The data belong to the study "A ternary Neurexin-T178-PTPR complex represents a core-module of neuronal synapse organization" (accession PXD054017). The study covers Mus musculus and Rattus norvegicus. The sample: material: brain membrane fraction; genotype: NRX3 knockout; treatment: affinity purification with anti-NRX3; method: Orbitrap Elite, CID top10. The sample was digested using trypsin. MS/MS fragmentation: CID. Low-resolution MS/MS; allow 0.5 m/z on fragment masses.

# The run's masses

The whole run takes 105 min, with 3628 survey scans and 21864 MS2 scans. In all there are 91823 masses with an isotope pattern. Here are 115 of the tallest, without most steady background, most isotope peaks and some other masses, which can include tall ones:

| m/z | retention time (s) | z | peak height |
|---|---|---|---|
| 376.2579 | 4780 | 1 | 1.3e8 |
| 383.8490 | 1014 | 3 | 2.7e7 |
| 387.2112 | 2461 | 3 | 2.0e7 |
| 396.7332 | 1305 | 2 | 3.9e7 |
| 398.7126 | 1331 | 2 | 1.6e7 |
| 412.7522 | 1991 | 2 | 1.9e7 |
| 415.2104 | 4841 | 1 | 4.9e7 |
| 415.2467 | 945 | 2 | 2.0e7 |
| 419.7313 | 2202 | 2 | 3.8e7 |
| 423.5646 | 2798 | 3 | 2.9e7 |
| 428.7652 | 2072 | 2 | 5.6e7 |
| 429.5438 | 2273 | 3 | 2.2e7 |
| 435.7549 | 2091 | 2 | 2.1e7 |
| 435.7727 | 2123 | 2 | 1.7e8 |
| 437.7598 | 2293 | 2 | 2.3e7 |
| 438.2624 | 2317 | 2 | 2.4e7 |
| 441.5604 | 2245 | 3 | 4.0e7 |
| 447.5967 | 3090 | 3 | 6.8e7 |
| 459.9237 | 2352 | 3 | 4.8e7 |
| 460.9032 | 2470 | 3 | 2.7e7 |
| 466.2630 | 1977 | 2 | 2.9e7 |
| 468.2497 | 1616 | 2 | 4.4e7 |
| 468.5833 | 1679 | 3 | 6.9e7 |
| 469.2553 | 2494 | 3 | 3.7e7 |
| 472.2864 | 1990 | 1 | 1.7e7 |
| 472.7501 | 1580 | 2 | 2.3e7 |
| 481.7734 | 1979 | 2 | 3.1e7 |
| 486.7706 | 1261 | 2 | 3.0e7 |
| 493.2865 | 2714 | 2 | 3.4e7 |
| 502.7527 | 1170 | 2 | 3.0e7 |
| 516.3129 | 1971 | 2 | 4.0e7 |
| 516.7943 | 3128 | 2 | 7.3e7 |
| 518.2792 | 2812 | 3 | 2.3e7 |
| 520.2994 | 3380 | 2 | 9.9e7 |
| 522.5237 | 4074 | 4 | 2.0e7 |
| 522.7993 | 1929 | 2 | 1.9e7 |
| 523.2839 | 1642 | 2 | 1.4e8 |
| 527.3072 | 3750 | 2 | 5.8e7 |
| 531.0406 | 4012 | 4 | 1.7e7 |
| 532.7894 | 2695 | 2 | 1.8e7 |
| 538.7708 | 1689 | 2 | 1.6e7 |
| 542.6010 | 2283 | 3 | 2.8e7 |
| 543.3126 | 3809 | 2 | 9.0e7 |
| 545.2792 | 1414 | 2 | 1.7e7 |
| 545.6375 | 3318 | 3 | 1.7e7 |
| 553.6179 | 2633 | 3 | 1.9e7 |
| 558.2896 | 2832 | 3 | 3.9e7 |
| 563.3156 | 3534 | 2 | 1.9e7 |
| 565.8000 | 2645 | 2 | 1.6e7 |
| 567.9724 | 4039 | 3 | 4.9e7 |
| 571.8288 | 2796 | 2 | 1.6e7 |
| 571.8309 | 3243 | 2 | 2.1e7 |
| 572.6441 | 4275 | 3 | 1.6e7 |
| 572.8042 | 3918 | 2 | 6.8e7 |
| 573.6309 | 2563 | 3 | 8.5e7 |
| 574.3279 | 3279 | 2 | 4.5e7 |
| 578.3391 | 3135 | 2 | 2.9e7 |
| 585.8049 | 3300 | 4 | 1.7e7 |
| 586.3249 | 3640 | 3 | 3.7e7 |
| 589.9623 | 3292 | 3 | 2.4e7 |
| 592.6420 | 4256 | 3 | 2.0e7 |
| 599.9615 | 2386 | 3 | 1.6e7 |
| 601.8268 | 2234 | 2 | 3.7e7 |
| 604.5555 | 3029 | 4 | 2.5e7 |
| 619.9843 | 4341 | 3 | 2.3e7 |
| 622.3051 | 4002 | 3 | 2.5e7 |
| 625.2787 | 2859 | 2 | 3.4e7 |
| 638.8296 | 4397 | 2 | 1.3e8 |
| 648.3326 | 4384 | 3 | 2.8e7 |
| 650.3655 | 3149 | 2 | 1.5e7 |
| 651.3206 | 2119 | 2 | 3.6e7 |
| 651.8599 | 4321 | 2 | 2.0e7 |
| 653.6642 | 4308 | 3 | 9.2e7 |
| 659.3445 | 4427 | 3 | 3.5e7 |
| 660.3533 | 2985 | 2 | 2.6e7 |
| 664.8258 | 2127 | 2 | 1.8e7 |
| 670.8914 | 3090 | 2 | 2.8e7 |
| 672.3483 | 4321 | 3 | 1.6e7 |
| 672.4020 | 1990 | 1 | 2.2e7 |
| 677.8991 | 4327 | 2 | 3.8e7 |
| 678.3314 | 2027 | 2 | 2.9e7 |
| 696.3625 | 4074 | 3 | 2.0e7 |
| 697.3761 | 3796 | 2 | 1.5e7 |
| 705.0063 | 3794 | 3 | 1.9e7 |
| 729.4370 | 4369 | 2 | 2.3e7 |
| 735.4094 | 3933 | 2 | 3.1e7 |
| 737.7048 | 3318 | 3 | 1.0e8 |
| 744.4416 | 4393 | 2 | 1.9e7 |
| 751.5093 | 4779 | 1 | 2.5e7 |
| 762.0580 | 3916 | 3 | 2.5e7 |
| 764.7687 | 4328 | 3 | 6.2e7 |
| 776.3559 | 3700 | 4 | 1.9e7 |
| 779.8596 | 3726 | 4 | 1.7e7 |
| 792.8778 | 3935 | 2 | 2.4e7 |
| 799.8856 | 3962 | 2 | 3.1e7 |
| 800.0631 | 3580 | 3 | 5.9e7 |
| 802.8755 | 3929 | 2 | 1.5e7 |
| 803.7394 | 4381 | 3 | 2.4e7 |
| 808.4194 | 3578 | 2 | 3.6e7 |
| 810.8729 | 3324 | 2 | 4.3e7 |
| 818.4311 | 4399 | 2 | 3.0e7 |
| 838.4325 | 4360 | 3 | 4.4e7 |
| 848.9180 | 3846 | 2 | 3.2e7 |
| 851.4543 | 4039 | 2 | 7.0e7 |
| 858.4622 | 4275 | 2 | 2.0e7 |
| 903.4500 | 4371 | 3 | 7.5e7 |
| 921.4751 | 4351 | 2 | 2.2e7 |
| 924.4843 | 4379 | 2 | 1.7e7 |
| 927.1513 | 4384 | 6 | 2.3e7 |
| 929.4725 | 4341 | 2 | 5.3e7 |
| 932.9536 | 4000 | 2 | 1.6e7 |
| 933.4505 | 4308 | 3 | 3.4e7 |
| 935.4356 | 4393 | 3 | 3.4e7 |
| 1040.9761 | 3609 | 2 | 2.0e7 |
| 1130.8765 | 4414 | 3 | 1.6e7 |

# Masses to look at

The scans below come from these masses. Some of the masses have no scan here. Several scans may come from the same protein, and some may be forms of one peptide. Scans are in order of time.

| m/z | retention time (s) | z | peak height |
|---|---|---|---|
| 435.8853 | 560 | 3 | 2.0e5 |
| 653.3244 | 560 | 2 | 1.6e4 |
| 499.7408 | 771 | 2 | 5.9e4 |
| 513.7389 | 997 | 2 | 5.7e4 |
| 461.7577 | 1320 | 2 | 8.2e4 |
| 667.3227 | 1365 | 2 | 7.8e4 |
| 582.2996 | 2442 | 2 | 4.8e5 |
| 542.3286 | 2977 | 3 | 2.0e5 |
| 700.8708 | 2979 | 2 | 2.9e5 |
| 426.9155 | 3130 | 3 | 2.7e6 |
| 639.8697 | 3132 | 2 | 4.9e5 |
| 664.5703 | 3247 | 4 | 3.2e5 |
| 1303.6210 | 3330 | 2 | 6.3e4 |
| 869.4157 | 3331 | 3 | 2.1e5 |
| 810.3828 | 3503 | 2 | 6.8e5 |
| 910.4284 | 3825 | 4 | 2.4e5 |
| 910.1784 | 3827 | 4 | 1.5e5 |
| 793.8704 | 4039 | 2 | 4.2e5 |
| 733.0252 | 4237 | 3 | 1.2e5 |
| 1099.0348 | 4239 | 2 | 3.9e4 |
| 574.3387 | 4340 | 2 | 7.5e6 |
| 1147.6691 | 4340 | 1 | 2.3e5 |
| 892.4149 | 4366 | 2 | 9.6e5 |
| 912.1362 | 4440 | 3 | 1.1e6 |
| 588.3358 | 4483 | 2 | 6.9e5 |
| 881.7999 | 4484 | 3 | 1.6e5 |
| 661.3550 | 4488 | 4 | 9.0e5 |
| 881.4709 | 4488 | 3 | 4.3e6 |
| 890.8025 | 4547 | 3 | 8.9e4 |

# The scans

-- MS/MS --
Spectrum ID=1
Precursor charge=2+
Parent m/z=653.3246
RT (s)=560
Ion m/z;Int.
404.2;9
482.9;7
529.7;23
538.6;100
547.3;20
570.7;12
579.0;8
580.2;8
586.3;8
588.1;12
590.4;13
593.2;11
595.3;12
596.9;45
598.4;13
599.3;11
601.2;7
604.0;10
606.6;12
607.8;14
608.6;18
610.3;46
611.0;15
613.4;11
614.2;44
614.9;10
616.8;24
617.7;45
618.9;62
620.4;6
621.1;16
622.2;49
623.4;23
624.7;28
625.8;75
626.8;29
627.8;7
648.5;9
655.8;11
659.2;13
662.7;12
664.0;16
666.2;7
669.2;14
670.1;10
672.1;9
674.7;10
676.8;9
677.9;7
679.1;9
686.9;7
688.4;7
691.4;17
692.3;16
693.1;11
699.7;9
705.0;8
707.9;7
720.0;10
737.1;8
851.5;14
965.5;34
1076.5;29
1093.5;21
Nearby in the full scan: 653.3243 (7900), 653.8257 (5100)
Ranking:
* IVQNC(cam)GTEKEK (confidence 99%)
Fragment ions: 404.2 [y3], 691.4 [y6], 851.5 [y7], 965.5 [y8], 1093.5 [y9], 547.3 [y9^2], 596.9 [y10^2], 672.1 [b6], 1076.5 [y9-NH3]

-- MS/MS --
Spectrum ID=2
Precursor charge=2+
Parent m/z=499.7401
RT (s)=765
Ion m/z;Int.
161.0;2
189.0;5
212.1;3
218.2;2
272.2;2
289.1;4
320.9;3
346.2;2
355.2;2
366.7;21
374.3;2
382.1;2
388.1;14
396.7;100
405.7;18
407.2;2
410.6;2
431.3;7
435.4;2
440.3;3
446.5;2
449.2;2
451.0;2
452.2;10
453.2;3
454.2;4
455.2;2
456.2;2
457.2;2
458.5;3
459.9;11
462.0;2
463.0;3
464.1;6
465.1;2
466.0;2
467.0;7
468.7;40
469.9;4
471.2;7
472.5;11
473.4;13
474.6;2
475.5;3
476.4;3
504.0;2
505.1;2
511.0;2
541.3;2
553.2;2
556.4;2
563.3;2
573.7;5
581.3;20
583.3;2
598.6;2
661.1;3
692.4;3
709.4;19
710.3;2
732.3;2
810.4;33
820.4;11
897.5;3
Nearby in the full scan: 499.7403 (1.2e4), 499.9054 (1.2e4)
Ranking:
* TSTQEYAAK (confidence 99%)
Fragment ions: 218.2 [y2], 289.1 [y3], 452.2 [y4], 581.3 [y5], 709.4 [y6], 355.2 [y6^2], 810.4 [y7], 405.7 [y7^2], 897.5 [y8], 449.2 [y8^2], 189.0 [b2], 563.3 [y5-H2O], 396.7 [y7-H2O^2], 453.2 [y4 iso1]

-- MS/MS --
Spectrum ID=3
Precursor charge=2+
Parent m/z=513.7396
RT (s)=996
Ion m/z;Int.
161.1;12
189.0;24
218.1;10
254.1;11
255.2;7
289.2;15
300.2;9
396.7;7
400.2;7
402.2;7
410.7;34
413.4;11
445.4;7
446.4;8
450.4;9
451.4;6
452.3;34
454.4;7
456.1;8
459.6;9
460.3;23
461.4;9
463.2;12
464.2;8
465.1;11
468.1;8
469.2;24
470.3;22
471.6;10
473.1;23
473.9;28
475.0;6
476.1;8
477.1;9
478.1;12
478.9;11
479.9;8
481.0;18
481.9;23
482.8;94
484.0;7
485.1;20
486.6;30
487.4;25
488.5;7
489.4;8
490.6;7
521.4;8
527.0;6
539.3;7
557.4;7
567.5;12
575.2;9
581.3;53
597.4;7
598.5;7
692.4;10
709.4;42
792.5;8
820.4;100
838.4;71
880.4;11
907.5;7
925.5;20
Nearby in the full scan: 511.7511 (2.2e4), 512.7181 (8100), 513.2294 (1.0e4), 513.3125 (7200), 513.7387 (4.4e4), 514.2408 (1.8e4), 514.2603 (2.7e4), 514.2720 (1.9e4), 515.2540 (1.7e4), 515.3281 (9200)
Compared with scan 2, the neutral mass is about 28.00 Da heavier. Shared peaks include that scan's b2, y2, y3, y4, y5 and y6. Shifted by that mass: that scan's y7 to 838.4, y8 to 925.5.
Ranking:
* TST(fo)QEYAAK (confidence 90%)
Fragment ions: 218.1 [y2], 289.2 [y3], 452.3 [y4], 581.3 [y5], 709.4 [y6], 838.4 [y7], 925.5 [y8], 189.0 [b2], 575.2 [b5], 880.4 [b8], 692.4 [y6-NH3], 410.7 [y7-H2O^2], 907.5 [y8-H2O], 300.2 [b3-H2O], 161.1 [a2]

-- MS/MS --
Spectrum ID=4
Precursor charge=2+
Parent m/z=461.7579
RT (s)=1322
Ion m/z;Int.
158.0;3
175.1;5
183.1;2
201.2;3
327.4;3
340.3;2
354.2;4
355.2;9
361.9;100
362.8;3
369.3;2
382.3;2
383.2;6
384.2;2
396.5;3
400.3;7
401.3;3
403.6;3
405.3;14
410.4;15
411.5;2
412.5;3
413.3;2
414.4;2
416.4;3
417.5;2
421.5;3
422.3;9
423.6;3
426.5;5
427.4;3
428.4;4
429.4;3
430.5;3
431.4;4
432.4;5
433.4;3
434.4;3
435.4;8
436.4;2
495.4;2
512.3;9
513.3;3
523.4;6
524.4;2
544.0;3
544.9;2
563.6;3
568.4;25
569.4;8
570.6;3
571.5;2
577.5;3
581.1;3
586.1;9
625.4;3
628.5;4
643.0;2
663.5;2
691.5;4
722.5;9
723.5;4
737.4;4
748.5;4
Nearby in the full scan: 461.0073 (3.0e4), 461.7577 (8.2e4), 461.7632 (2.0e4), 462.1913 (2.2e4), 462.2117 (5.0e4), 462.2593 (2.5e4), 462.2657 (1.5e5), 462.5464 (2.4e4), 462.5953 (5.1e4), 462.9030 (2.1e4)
Ranking:
* LSPLEHAR (confidence 90%)
Fragment ions: 175.1 [y1], 383.2 [y3], 512.3 [y4], 625.4 [y5], 722.5 [y6], 361.9 [y6^2], 405.3 [y7^2], 201.2 [b2], 748.5 [b7], 183.1 [b2-H2O], 513.3 [y4 iso1], 723.5 [y6 iso1]

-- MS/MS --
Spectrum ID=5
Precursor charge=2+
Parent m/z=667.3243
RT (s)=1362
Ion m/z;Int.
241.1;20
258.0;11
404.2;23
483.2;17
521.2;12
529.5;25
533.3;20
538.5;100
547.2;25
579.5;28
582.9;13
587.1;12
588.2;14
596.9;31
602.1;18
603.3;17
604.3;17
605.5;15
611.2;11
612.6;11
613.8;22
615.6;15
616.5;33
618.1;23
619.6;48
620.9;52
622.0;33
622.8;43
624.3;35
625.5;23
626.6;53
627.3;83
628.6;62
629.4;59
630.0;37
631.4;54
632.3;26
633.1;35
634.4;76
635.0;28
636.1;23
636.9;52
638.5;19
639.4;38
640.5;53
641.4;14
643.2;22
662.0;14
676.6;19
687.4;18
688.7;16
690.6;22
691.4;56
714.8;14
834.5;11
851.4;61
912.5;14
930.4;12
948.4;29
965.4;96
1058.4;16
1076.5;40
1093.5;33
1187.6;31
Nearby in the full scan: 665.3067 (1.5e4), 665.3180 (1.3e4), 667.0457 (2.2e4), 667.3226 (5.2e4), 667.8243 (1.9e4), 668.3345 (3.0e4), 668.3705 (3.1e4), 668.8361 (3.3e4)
Compared with scan 1, this peptide measures about 28.00 Da heavier. Recurring here: that scan's y3, y6, y7, y8, y9, y9^2 and y10^2.
Ranking:
* (fo)-IVQNC(cam)GTEKEK (confidence 85%)
* something unlisted (confidence 15%)
Fragment ions: 404.2 [y3], 533.3 [y4], 634.4 [y5], 691.4 [y6], 851.4 [y7], 965.4 [y8], 1093.5 [y9], 547.2 [y9^2], 596.9 [y10^2], 241.1 [b2], 643.2 [b5], 930.4 [b8], 1058.4 [b9], 1187.6 [b10], 948.4 [y8-NH3], 912.5 [b8-H2O], 483.2 [b4 or y8^2]

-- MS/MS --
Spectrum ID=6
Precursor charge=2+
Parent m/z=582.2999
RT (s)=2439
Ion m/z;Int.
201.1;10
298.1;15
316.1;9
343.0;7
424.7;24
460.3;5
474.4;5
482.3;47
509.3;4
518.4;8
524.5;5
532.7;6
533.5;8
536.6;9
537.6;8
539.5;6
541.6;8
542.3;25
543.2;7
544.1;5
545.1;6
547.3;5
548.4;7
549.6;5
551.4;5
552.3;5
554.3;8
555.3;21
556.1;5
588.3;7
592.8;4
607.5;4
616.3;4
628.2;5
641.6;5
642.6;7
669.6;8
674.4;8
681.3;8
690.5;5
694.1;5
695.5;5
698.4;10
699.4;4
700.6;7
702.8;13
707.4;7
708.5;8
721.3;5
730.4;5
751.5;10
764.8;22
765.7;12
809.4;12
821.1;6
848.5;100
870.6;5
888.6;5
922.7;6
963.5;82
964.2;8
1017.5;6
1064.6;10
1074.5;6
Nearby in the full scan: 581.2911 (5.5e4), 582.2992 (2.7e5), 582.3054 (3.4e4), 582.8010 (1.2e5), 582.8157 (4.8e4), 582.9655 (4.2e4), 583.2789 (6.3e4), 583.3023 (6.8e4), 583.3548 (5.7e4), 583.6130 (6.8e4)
Ranking:
* VTDPYNDLVK (confidence 99%)
Fragment ions: 474.4 [y4], 588.3 [y5], 751.5 [y6], 848.5 [y7], 424.7 [y7^2], 963.5 [y8], 482.3 [y8^2], 1064.6 [y9], 201.1 [b2], 316.1 [b3], 690.5 [b6], 1017.5 [b9], 298.1 [b3-H2O]

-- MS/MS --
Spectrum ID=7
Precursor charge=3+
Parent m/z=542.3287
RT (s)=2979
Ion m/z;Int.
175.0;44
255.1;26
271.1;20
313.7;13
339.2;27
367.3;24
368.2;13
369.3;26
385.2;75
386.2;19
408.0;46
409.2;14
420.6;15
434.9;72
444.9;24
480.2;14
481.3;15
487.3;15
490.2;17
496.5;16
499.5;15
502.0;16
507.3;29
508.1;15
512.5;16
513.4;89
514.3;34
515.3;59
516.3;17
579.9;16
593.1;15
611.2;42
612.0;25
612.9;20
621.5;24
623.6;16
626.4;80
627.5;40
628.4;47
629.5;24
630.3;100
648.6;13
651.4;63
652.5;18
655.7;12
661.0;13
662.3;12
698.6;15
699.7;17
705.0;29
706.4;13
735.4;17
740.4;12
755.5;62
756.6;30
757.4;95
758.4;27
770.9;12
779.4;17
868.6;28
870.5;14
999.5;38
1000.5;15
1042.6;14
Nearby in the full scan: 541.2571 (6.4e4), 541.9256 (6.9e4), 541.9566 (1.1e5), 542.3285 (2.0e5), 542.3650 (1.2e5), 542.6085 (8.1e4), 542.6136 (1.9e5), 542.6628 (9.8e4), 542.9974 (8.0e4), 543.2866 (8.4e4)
Ranking:
* RTSGIIEIEIKPLR (confidence 99%)
Fragment ions: 175.0 [y1], 385.2 [y3], 513.4 [y4], 626.4 [y5], 313.7 [y5^2], 755.5 [y6], 868.6 [y7], 434.9 [y7^2], 499.5 [y8^2], 515.3 [b5], 628.4 [b6], 757.4 [b7], 870.5 [b8], 999.5 [b9], 367.3 [y3-H2O], 487.3 [a5], 386.2 [y3 iso1], 514.3 [y4 iso1], 516.3 [b5 iso1], 627.5 [y5 iso1], 629.5 [b6 iso1], 756.6 [y6 iso1], 758.4 [b7 iso1], 1000.5 [b9 iso1]

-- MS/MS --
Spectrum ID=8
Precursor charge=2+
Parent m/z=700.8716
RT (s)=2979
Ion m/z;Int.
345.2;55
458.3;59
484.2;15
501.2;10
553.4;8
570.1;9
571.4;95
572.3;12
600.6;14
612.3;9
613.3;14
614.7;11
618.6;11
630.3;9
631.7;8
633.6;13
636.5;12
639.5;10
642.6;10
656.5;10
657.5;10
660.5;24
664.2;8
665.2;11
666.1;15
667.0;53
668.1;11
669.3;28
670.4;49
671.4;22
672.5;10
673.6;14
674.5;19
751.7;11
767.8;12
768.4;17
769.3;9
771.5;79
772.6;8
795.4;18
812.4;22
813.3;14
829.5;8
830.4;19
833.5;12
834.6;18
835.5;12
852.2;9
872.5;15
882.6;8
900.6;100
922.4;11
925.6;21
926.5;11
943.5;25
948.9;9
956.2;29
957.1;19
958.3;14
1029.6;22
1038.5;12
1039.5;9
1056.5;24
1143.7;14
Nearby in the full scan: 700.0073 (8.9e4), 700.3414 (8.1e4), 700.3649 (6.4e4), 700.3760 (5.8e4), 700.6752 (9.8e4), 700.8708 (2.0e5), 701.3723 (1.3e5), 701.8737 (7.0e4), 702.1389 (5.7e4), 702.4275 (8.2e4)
Ranking:
* AGENEETVIIGLR (confidence 99%)
Fragment ions: 345.2 [y3], 458.3 [y4], 571.4 [y5], 670.4 [y6], 771.5 [y7], 900.6 [y8], 1029.6 [y9], 1143.7 [y10], 501.2 [b5], 630.3 [b6], 830.4 [b8], 943.5 [b9], 1056.5 [b10], 553.4 [y5-H2O], 882.6 [y8-H2O], 484.2 [b5-NH3], 612.3 [b6-H2O], 613.3 [b6-NH3], 812.4 [b8-H2O], 1038.5 [b10-H2O], 572.3 [y5 iso1], 671.4 [y6 iso1], 772.6 [y7 iso1]

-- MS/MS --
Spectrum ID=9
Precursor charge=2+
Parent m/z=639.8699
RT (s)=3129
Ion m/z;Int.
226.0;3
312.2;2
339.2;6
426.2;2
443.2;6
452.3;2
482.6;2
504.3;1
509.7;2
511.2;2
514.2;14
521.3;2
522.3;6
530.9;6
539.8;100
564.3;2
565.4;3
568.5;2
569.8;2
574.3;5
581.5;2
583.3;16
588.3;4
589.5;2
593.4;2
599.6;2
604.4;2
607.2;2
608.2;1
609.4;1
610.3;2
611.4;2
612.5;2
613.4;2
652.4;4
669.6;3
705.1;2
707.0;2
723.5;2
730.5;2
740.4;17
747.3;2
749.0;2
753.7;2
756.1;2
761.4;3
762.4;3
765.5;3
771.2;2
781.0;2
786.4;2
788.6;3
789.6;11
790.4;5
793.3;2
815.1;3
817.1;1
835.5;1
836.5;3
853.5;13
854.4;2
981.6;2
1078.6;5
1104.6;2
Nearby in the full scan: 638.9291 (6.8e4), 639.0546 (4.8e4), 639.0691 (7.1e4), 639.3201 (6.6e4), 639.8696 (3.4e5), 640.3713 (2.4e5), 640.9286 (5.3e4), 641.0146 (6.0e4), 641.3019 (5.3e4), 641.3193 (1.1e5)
Ranking:
* ISPQLLLAMHR (confidence 99%)
Fragment ions: 312.2 [y2], 443.2 [y3], 514.2 [y4], 740.4 [y6], 853.5 [y7], 1078.6 [y9], 539.8 [y9^2], 583.3 [y10^2], 652.4 [b6], 765.5 [b7], 574.3 [y10-H2O^2], 522.3 [b5-NH3], 854.4 [y7 iso1]

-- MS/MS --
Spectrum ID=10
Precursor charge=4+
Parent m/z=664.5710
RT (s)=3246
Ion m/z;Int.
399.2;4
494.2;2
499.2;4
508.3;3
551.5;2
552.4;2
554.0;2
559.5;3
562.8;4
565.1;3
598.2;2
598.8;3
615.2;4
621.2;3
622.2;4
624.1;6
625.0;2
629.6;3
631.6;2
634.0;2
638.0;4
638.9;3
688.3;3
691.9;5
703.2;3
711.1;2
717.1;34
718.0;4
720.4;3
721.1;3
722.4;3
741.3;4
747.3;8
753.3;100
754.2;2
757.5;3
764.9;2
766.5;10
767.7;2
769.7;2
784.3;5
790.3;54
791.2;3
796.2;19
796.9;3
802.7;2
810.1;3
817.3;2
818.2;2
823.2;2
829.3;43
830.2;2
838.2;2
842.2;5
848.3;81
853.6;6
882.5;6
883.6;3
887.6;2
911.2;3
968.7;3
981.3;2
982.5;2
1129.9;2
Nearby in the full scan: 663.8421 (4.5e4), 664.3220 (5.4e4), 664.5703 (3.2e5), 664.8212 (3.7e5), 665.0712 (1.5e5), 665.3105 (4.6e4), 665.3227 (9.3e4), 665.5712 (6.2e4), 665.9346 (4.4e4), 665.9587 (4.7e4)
Ranking:
* LGVEPSHDDC(pam)VSVQHVC(cam)TIVSFR (confidence 75%)
* something unlisted (confidence 25%)
Fragment ions: 508.3 [y4], 722.4 [y6], 882.5 [y7], 717.1 [y12^2], 766.5 [y13^2], 753.3 [y19^3], 796.2 [y20^3], 829.3 [y21^3], 848.3 [y22^3], 399.2 [b4], 720.4 [b7], 747.3 [y19-H2O^3], 790.3 [y20-H2O^3], 883.6 [y7 iso1]

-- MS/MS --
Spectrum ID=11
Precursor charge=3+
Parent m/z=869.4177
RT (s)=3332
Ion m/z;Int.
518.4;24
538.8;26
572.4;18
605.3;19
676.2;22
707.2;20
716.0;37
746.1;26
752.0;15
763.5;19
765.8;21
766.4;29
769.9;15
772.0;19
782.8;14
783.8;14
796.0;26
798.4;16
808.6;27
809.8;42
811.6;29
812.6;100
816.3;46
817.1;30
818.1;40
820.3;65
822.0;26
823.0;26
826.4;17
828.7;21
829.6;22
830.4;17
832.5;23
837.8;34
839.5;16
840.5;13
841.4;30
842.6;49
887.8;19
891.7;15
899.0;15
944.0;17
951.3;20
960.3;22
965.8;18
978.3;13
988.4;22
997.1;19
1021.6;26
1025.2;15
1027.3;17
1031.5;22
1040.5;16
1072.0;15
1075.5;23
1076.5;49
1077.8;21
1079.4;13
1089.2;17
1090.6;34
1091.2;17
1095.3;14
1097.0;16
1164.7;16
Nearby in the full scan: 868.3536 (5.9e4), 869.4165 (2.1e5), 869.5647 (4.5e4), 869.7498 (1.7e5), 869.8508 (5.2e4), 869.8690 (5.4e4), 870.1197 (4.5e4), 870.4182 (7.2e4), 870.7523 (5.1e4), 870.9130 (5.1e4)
Ranking:
* SYYLC(cam)TSLSTPALGAGGSGSASGTVGGK (confidence 90%)
Fragment ions: 518.4 [y6], 605.3 [y7], 676.2 [y8], 763.5 [y9], 820.3 [y10], 1021.6 [y13], 716.0 [y18^2], 766.4 [y19^2], 809.8 [y20^2], 1040.5 [y24^2], 988.4 [b8], 1075.5 [b9], 822.0 [b16^2], 841.4 [b17-H2O^2]

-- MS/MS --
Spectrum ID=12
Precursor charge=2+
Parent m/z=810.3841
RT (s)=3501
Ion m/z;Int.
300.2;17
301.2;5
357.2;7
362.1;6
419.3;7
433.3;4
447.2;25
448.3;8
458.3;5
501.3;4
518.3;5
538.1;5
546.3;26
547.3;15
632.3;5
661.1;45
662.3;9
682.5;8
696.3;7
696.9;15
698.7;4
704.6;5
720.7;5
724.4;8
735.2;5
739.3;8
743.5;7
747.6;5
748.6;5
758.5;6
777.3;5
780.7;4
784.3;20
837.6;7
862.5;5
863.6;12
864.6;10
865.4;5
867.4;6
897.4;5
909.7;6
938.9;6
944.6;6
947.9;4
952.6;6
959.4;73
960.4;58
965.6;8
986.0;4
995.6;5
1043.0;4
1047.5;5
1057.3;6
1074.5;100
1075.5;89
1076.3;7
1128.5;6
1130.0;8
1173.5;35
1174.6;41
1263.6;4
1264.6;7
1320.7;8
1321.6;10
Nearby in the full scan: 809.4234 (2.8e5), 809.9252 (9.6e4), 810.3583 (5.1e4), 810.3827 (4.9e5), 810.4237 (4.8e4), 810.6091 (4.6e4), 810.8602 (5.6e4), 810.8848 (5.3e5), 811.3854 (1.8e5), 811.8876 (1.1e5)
Ranking: no confident match

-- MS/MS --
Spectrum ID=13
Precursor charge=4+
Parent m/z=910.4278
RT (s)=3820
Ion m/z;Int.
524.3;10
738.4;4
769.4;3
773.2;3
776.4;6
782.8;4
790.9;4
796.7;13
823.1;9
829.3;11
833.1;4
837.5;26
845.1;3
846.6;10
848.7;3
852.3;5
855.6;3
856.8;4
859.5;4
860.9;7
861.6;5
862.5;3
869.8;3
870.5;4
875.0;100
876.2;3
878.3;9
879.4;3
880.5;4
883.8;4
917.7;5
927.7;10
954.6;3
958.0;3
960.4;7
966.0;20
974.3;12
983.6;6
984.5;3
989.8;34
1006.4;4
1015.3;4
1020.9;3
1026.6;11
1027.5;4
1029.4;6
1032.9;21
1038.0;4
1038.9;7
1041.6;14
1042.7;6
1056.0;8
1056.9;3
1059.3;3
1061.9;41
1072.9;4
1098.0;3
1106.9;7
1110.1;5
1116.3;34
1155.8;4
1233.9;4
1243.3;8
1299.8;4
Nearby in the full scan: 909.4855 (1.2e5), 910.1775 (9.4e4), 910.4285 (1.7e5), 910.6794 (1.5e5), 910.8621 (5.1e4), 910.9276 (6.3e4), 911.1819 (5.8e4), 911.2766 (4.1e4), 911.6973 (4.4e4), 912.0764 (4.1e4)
Ranking:
* EYYSEADASHC(cam)IHQILESVNHIHQHDIVHR isolated at M+1 (confidence 85%)
* something unlisted (confidence 15%)
Fragment ions: 524.3 [y4], 776.4 [y6], 1041.6 [y8], 796.7 [y13^2], 917.7 [y15^2], 974.3 [y16^2], 1038.0 [y17^2], 1243.3 [y20^2], 829.3 [y20^3], 875.0 [y21^3], 927.7 [y23^3], 966.0 [y24^3], 989.8 [y25^3], 1061.9 [y27^3], 1116.3 [y28^3], 846.6 [b14^2], 1032.9 [y26^3 or b26-H2O^3], 1042.7 [y8 iso1]

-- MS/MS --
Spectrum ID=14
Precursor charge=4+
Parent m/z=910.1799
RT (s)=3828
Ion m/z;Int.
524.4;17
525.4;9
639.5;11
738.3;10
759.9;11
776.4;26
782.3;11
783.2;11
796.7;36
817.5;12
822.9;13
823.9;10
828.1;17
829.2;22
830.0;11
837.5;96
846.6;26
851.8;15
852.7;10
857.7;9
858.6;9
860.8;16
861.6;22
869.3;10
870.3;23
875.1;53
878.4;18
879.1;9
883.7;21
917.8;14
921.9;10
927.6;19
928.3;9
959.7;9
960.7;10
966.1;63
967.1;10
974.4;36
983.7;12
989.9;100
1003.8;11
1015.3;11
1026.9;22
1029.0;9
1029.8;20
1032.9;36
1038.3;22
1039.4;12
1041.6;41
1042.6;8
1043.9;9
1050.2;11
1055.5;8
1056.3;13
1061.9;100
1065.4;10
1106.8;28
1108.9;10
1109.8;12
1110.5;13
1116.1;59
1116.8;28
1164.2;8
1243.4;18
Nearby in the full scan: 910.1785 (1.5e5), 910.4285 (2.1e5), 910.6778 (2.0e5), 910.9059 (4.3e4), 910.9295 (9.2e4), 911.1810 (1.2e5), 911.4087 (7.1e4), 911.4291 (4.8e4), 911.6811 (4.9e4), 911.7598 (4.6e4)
Ranking:
* EYYSEADASHC(cam)IHQILESVNHIHQHDIVHR (confidence 99%)
Fragment ions: 524.4 [y4], 639.5 [y5], 776.4 [y6], 1041.6 [y8], 796.7 [y13^2], 917.8 [y15^2], 974.4 [y16^2], 1038.3 [y17^2], 1106.8 [y18^2], 1243.4 [y20^2], 875.1 [y21^3], 966.1 [y24^3], 989.9 [y25^3], 1032.9 [y26^3], 1061.9 [y27^3], 1116.1 [y28^3], 782.3 [b13^2], 846.6 [b14^2], 959.7 [b16^2], 1042.6 [y8 iso1]

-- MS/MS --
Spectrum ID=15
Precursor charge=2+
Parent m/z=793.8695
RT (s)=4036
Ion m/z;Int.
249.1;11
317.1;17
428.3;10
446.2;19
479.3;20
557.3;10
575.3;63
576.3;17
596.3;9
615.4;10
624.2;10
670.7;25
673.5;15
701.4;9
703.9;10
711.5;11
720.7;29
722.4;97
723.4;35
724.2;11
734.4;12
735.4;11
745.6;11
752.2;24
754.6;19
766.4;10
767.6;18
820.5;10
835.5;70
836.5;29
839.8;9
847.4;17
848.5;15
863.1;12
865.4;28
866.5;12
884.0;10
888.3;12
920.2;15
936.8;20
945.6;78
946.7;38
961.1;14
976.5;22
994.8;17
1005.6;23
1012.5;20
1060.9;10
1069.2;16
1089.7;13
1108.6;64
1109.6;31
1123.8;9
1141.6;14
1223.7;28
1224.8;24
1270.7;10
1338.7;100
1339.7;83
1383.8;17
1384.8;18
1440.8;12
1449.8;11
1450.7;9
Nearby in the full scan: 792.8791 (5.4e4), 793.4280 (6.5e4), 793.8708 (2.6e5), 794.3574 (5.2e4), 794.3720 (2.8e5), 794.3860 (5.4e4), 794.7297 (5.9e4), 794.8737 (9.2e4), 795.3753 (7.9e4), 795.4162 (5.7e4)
Ranking: unknown

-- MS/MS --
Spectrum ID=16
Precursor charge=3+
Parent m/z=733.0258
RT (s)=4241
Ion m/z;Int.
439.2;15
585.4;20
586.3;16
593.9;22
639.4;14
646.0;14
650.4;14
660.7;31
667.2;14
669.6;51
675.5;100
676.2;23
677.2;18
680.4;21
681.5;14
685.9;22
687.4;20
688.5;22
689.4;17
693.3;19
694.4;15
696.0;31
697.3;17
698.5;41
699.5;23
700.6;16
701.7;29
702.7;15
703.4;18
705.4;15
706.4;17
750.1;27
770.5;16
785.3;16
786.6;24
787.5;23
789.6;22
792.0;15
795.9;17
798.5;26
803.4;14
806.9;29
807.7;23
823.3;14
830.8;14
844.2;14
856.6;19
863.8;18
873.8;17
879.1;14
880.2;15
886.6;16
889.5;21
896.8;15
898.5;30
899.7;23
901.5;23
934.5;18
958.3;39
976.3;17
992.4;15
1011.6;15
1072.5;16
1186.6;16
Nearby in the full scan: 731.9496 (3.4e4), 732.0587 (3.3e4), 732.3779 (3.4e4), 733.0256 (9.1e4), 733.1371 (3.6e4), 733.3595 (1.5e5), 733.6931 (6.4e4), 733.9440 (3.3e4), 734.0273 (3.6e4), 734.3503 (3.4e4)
Ranking:
* ITEQLIEAINNGDFEAYT(fo)K (confidence 85%)
* something unlisted (confidence 15%)
Fragment ions: 439.2 [y3], 639.4 [y5], 901.5 [y7], 958.3 [y8], 1072.5 [y9], 1186.6 [y10], 593.9 [y10^2], 650.4 [y11^2], 685.9 [y12^2], 806.9 [y14^2], 585.4 [b5], 698.5 [b6], 898.5 [b8], 1011.6 [b9], 706.4 [b13^2], 880.2 [b16^2], 699.5 [b6 iso1]

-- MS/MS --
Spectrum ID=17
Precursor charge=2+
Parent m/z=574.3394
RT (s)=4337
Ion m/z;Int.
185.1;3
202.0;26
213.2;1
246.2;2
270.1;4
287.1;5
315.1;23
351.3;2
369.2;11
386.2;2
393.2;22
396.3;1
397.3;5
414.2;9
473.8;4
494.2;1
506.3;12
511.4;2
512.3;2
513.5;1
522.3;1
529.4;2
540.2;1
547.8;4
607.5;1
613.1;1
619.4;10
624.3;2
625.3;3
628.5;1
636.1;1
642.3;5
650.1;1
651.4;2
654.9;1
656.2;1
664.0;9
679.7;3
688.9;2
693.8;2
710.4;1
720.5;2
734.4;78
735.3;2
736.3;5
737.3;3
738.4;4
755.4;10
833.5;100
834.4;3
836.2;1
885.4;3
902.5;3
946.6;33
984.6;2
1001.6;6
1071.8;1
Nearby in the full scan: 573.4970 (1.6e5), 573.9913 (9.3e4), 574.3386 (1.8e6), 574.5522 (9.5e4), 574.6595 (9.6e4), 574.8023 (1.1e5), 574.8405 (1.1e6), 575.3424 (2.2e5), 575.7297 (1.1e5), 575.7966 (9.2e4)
Ranking:
* SNIVDLLFVK (confidence 99%)
Fragment ions: 246.2 [y2], 393.2 [y3], 506.3 [y4], 619.4 [y5], 734.4 [y6], 833.5 [y7], 946.6 [y8], 473.8 [y8^2], 202.0 [b2], 315.1 [b3], 414.2 [b4], 642.3 [b6], 755.4 [b7], 902.5 [b8], 1001.6 [b9], 185.1 [b2-NH3], 397.3 [b4-NH3], 512.3 [b5-NH3], 625.3 [b6-NH3], 738.4 [b7-NH3], 885.4 [b8-NH3], 984.6 [b9-NH3], 287.1 [a3], 735.3 [y6 iso1], 834.4 [y7 iso1]

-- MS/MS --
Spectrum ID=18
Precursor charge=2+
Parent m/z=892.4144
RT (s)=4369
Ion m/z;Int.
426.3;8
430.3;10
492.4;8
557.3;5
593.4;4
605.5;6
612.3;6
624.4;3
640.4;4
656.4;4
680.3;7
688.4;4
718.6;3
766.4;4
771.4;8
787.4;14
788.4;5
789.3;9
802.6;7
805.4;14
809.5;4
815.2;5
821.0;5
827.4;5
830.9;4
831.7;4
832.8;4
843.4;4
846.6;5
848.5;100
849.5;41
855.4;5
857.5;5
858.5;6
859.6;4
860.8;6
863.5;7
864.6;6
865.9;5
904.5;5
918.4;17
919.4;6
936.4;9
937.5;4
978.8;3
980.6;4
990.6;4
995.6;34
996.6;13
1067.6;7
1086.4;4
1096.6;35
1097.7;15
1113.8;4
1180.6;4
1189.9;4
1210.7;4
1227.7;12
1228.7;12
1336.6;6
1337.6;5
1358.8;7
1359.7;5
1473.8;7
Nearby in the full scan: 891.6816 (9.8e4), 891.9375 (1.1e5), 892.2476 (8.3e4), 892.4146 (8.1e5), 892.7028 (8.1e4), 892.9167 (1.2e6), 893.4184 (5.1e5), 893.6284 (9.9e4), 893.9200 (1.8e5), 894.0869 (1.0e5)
Ranking:
* FFMMMTFPASYPVSK (confidence 99%)
Fragment ions: 430.3 [y4], 593.4 [y5], 848.5 [y8], 995.6 [y9], 1096.6 [y10], 1227.7 [y11], 1358.8 [y12], 426.3 [b3], 557.3 [b4], 688.4 [b5], 789.3 [b6], 936.4 [b7], 771.4 [b6-H2O], 918.4 [b7-H2O], 1336.6 [b11-H2O], 849.5 [y8 iso1], 919.4 [b7-H2O iso1], 937.5 [b7 iso1], 996.6 [y9 iso1], 1097.7 [y10 iso1], 1337.6 [b11-H2O iso1], 1359.7 [y12 iso1]

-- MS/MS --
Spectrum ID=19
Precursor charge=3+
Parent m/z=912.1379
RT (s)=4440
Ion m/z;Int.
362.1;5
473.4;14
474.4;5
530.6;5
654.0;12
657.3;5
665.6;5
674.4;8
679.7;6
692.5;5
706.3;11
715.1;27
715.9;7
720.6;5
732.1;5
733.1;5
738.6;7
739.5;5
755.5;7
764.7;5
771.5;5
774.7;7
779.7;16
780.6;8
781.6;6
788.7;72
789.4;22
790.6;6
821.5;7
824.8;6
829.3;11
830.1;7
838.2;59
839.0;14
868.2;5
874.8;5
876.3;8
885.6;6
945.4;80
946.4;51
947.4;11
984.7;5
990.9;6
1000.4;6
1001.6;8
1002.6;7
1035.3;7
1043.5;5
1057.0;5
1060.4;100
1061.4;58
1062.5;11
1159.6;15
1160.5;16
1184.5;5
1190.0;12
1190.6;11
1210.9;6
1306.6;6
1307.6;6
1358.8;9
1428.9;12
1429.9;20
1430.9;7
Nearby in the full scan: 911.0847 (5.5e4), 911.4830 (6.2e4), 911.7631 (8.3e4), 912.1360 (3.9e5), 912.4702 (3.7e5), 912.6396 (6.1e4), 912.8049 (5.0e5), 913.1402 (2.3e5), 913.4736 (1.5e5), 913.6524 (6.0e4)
Ranking:
* SNIVDLLFVKDLAFVDPDDC(cam)TPLK (confidence 90%)
Fragment ions: 945.4 [y8], 473.4 [y8^2], 1060.4 [y9], 1159.6 [y10], 1306.6 [y11], 654.0 [y11^2], 1210.9 [y21^2], 755.5 [b7], 1428.9 [b13], 715.1 [b13^2], 788.7 [b14^2], 838.2 [b15^2], 1190.0 [b21^2], 1043.5 [y9-NH3], 984.7 [b9-NH3], 779.7 [b14-H2O^2], 829.3 [b15-H2O^2], 706.3 [b13-H2O^2 or b13-NH3^2], 946.4 [y8 iso1], 1061.4 [y9 iso1], 1307.6 [y11 iso1]

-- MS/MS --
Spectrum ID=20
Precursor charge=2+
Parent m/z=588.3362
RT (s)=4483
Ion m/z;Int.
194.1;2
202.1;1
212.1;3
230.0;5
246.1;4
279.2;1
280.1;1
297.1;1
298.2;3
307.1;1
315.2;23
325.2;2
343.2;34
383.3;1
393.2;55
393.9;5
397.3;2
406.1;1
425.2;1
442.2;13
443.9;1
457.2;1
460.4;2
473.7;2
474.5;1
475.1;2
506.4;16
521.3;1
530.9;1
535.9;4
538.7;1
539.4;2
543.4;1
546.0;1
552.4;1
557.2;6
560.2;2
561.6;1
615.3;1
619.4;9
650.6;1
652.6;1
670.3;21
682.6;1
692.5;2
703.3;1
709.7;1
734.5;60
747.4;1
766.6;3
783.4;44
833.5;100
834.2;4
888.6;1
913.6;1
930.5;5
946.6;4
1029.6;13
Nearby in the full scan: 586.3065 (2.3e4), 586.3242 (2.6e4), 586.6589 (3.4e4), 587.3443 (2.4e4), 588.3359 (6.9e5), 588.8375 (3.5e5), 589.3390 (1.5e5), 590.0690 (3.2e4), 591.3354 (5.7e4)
Compared with scan 17, the neutral mass is about 27.99 Da heavier. Recurring here: scan 17's y2, y3, y4, y5, y6, y7, y8 and y8^2. Moved by the same mass: that scan's b2 to 230.0, b3 to 343.2, b4 to 442.2, b6 to 670.3, b7 to 783.4.
Ranking:
* (fo)-SNIVDLLFVK (confidence 65%)
* S(fo)NIVDLLFVK (confidence 20%)
Positional isomers that this scan does not fully resolve.
Fragment ions for the first candidate: 246.1 [y2], 393.2 [y3], 506.4 [y4], 619.4 [y5], 734.5 [y6], 833.5 [y7], 946.6 [y8], 473.7 [y8^2], 230.0 [b2], 343.2 [b3], 442.2 [b4], 557.2 [b5], 670.3 [b6], 783.4 [b7], 930.5 [b8], 1029.6 [b9], 212.1 [b2-H2O], 315.2 [a3]

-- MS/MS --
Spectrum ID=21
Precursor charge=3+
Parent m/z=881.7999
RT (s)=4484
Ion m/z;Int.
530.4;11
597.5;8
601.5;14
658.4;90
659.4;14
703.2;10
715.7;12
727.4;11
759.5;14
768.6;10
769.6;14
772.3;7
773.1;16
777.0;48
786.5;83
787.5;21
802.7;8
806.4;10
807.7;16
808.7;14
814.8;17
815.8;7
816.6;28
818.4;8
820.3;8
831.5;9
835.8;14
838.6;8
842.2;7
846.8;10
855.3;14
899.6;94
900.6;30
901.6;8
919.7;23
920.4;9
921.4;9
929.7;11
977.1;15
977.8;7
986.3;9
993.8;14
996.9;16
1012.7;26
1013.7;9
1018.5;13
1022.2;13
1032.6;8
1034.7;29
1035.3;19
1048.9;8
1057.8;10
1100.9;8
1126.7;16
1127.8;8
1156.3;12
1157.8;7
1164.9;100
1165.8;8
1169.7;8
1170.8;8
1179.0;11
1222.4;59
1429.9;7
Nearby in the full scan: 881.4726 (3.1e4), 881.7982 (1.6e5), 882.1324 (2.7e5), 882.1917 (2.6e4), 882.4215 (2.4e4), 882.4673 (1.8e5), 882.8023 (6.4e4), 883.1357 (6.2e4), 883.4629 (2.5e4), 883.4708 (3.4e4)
Ranking:
* VTDPYN(deam)DLVKEELNIIQGALELR (confidence 95%)
Fragment ions: 530.4 [y4], 601.5 [y5], 658.4 [y6], 786.5 [y7], 899.6 [y8], 1012.7 [y9], 1126.7 [y10], 919.7 [y16^2], 977.1 [y17^2], 1034.7 [y18^2], 1164.9 [y20^2], 777.0 [y20^3], 1222.4 [y21^2], 806.4 [b7], 1018.5 [b9], 703.2 [b12^2], 759.5 [b13^2], 816.6 [b14^2], 929.7 [b16^2], 993.8 [b17^2], 1022.2 [b18^2], 1057.8 [b19^2], 1179.0 [b21^2], 1169.7 [b21-H2O^2], 659.4 [y6 iso1], 787.5 [y7 iso1], 900.6 [y8 iso1], 1013.7 [y9 iso1], 1127.8 [y10 iso1]

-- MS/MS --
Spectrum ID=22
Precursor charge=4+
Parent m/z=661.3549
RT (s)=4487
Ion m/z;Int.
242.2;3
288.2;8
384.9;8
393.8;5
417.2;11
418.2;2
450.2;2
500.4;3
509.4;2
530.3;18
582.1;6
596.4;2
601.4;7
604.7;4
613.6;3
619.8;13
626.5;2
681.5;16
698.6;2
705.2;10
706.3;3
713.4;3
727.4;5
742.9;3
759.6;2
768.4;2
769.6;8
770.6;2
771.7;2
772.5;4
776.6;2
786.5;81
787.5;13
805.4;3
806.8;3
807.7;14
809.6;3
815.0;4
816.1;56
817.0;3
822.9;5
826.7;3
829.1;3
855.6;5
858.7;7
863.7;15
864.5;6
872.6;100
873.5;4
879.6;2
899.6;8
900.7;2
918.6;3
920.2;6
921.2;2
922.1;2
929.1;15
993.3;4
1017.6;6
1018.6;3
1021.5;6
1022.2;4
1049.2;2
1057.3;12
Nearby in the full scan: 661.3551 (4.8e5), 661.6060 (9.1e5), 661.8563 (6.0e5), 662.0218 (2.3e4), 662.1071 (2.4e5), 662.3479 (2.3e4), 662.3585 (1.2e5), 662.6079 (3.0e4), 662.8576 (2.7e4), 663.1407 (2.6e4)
Relative to scan 21, the neutral mass is about 0.99 Da lighter. Recurring here: that scan's b19^2, y4, y5, y7 and y8.
Ranking:
* VTDPYNDLVKEELNIIQGALELR (confidence 99%)
Fragment ions: 288.2 [y2], 417.2 [y3], 530.3 [y4], 601.4 [y5], 786.5 [y7], 393.8 [y7^2], 899.6 [y8], 805.4 [b7], 1017.6 [b9], 816.1 [b14^2], 872.6 [b15^2], 929.1 [b16^2], 1021.5 [b18^2], 1057.3 [b19^2], 768.4 [y7-H2O], 418.2 [y3 iso1], 787.5 [y7 iso1], 900.7 [y8 iso1], 1018.6 [b9 iso1]

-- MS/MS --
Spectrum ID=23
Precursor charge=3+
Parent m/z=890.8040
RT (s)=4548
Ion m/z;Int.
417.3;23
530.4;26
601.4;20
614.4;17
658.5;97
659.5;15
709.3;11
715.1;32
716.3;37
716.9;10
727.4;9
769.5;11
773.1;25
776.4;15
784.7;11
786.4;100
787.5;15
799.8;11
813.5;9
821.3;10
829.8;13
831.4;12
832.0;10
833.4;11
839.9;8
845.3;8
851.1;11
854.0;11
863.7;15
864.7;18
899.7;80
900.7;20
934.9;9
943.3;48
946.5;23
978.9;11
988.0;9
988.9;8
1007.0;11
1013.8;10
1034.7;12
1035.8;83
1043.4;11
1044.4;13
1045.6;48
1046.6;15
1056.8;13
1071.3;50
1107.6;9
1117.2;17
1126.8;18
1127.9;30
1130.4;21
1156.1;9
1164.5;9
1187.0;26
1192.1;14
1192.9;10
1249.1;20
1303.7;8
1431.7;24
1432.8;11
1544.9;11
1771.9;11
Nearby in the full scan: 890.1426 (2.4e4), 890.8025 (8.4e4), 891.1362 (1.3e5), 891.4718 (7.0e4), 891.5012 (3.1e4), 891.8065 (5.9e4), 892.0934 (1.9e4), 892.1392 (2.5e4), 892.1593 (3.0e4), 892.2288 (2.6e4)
Relative to scan 22, the neutral mass is about 28.00 Da heavier. The peaks in common include scan 22's y3, y4, y5, y7 and y8. Shifted by that mass, divided by the ion's charge: scan 22's b7 to 833.4, b9 to 1045.6, b16^2 to 943.3, b18^2 to 1035.8, b19^2 to 1071.3.
Ranking:
* (fo)-VTDPYNDLVKEELNIIQGALELR (confidence 60%)
* VT(fo)DPYNDLVKEELNIIQGALELR (confidence 20%)
* something unlisted (confidence 20%)
Positional isomers that this scan does not fully resolve.
Fragment ions for the first candidate: 417.3 [y3], 530.4 [y4], 601.4 [y5], 658.5 [y6], 786.4 [y7], 899.7 [y8], 1126.8 [y10], 813.5 [y14^2], 1164.5 [y20^2], 833.4 [b7], 946.5 [b8], 1045.6 [b9], 1431.7 [b12], 716.3 [b12^2], 1544.9 [b13], 773.1 [b13^2], 1771.9 [b15], 943.3 [b16^2], 1007.0 [b17^2], 1035.8 [b18^2], 1071.3 [b19^2], 1127.9 [b20^2], 1192.1 [b21^2], 1249.1 [b22^2], 769.5 [y7-NH3], 659.5 [y6 iso1], 787.5 [y7 iso1], 900.7 [y8 iso1], 1046.6 [b9 iso1], 1432.8 [b12 iso1]

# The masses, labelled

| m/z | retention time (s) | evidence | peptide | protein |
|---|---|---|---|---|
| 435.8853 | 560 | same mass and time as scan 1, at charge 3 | IVQNC(cam)GTEKEK | Cnnm2 |
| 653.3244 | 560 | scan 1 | IVQNC(cam)GTEKEK | Cnnm2 |
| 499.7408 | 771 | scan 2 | TSTQEYAAK | Camk2g |
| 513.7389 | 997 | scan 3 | TST(fo)QEYAAK | Camk2g |
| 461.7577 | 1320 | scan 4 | LSPLEHAR | Arhgap44 |
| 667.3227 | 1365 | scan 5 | (fo)-IVQNC(cam)GTEKEK | Cnnm2 |
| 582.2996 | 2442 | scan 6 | VTDPYNDLVK | Cnnm2 |
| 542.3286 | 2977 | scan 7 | RTSGIIEIEIKPLR | Cnnm2 |
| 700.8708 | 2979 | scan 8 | AGENEETVIIGLR | Cnnm2 |
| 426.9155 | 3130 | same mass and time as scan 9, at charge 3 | ISPQLLLAMHR | Cnnm2 |
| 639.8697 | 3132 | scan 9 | ISPQLLLAMHR | Cnnm2 |
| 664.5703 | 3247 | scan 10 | LGVEPSHDDC(pam)VSVQHVC(cam)TIVSFR (uncertain) | Hk1, if the peptide is right |
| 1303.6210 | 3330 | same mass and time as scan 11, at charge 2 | SYYLC(cam)TSLSTPALGAGGSGSASGTVGGK | Cnnm2 |
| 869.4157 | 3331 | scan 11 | SYYLC(cam)TSLSTPALGAGGSGSASGTVGGK | Cnnm2 |
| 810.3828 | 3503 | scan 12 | unlabelled | - |
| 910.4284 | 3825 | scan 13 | EYYSEADASHC(cam)IHQILESVNHIHQHDIVHR isolated at M+1 | Camk2g |
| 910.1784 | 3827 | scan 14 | EYYSEADASHC(cam)IHQILESVNHIHQHDIVHR | Camk2g |
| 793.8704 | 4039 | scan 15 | unlabelled | - |
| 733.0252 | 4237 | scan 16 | ITEQLIEAINNGDFEAYT(fo)K | Camk2g |
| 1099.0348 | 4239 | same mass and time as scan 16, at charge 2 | ITEQLIEAINNGDFEAYT(fo)K | Camk2g |
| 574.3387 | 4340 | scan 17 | SNIVDLLFVK | Cnnm2 |
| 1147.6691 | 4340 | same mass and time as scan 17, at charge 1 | SNIVDLLFVK | Cnnm2 |
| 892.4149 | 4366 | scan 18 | FFMMMTFPASYPVSK | Cnnm2 |
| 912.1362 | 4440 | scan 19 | SNIVDLLFVKDLAFVDPDDC(cam)TPLK | Cnnm2 |
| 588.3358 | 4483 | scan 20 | (fo)-SNIVDLLFVK (site uncertain) | Cnnm2 |
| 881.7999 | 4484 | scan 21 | VTDPYN(deam)DLVKEELNIIQGALELR | Cnnm2 |
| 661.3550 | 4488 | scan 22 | VTDPYNDLVKEELNIIQGALELR | Cnnm2 |
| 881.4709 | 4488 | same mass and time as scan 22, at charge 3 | VTDPYNDLVKEELNIIQGALELR | Cnnm2 |
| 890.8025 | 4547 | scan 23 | (fo)-VTDPYNDLVKEELNIIQGALELR (uncertain) | Cnnm2, if the peptide is right |

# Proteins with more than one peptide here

- Scans 1, 5, 6, 7, 8, 9, 11, 17, 18, 19, 20, 21 and 22: 10 peptides of Metal transporter CNNM2 (Cnnm2, Q3TWN3, Mus musculus). These scans cover residues 66-78, 168-181, 188-215, 289-299, 381-395, 420-442, 489-512 and 620-630 of its 875 residues. Scan 23 may belong here too.
- Scans 2, 3, 13, 14 and 16: 3 peptides of Calcium/calmodulin-dependent protein kinase type II subunit gamma (Camk2g, P11730, Rattus norvegicus). These scans cover residues 35-43, 106-135 and 402-420 of its 527 residues.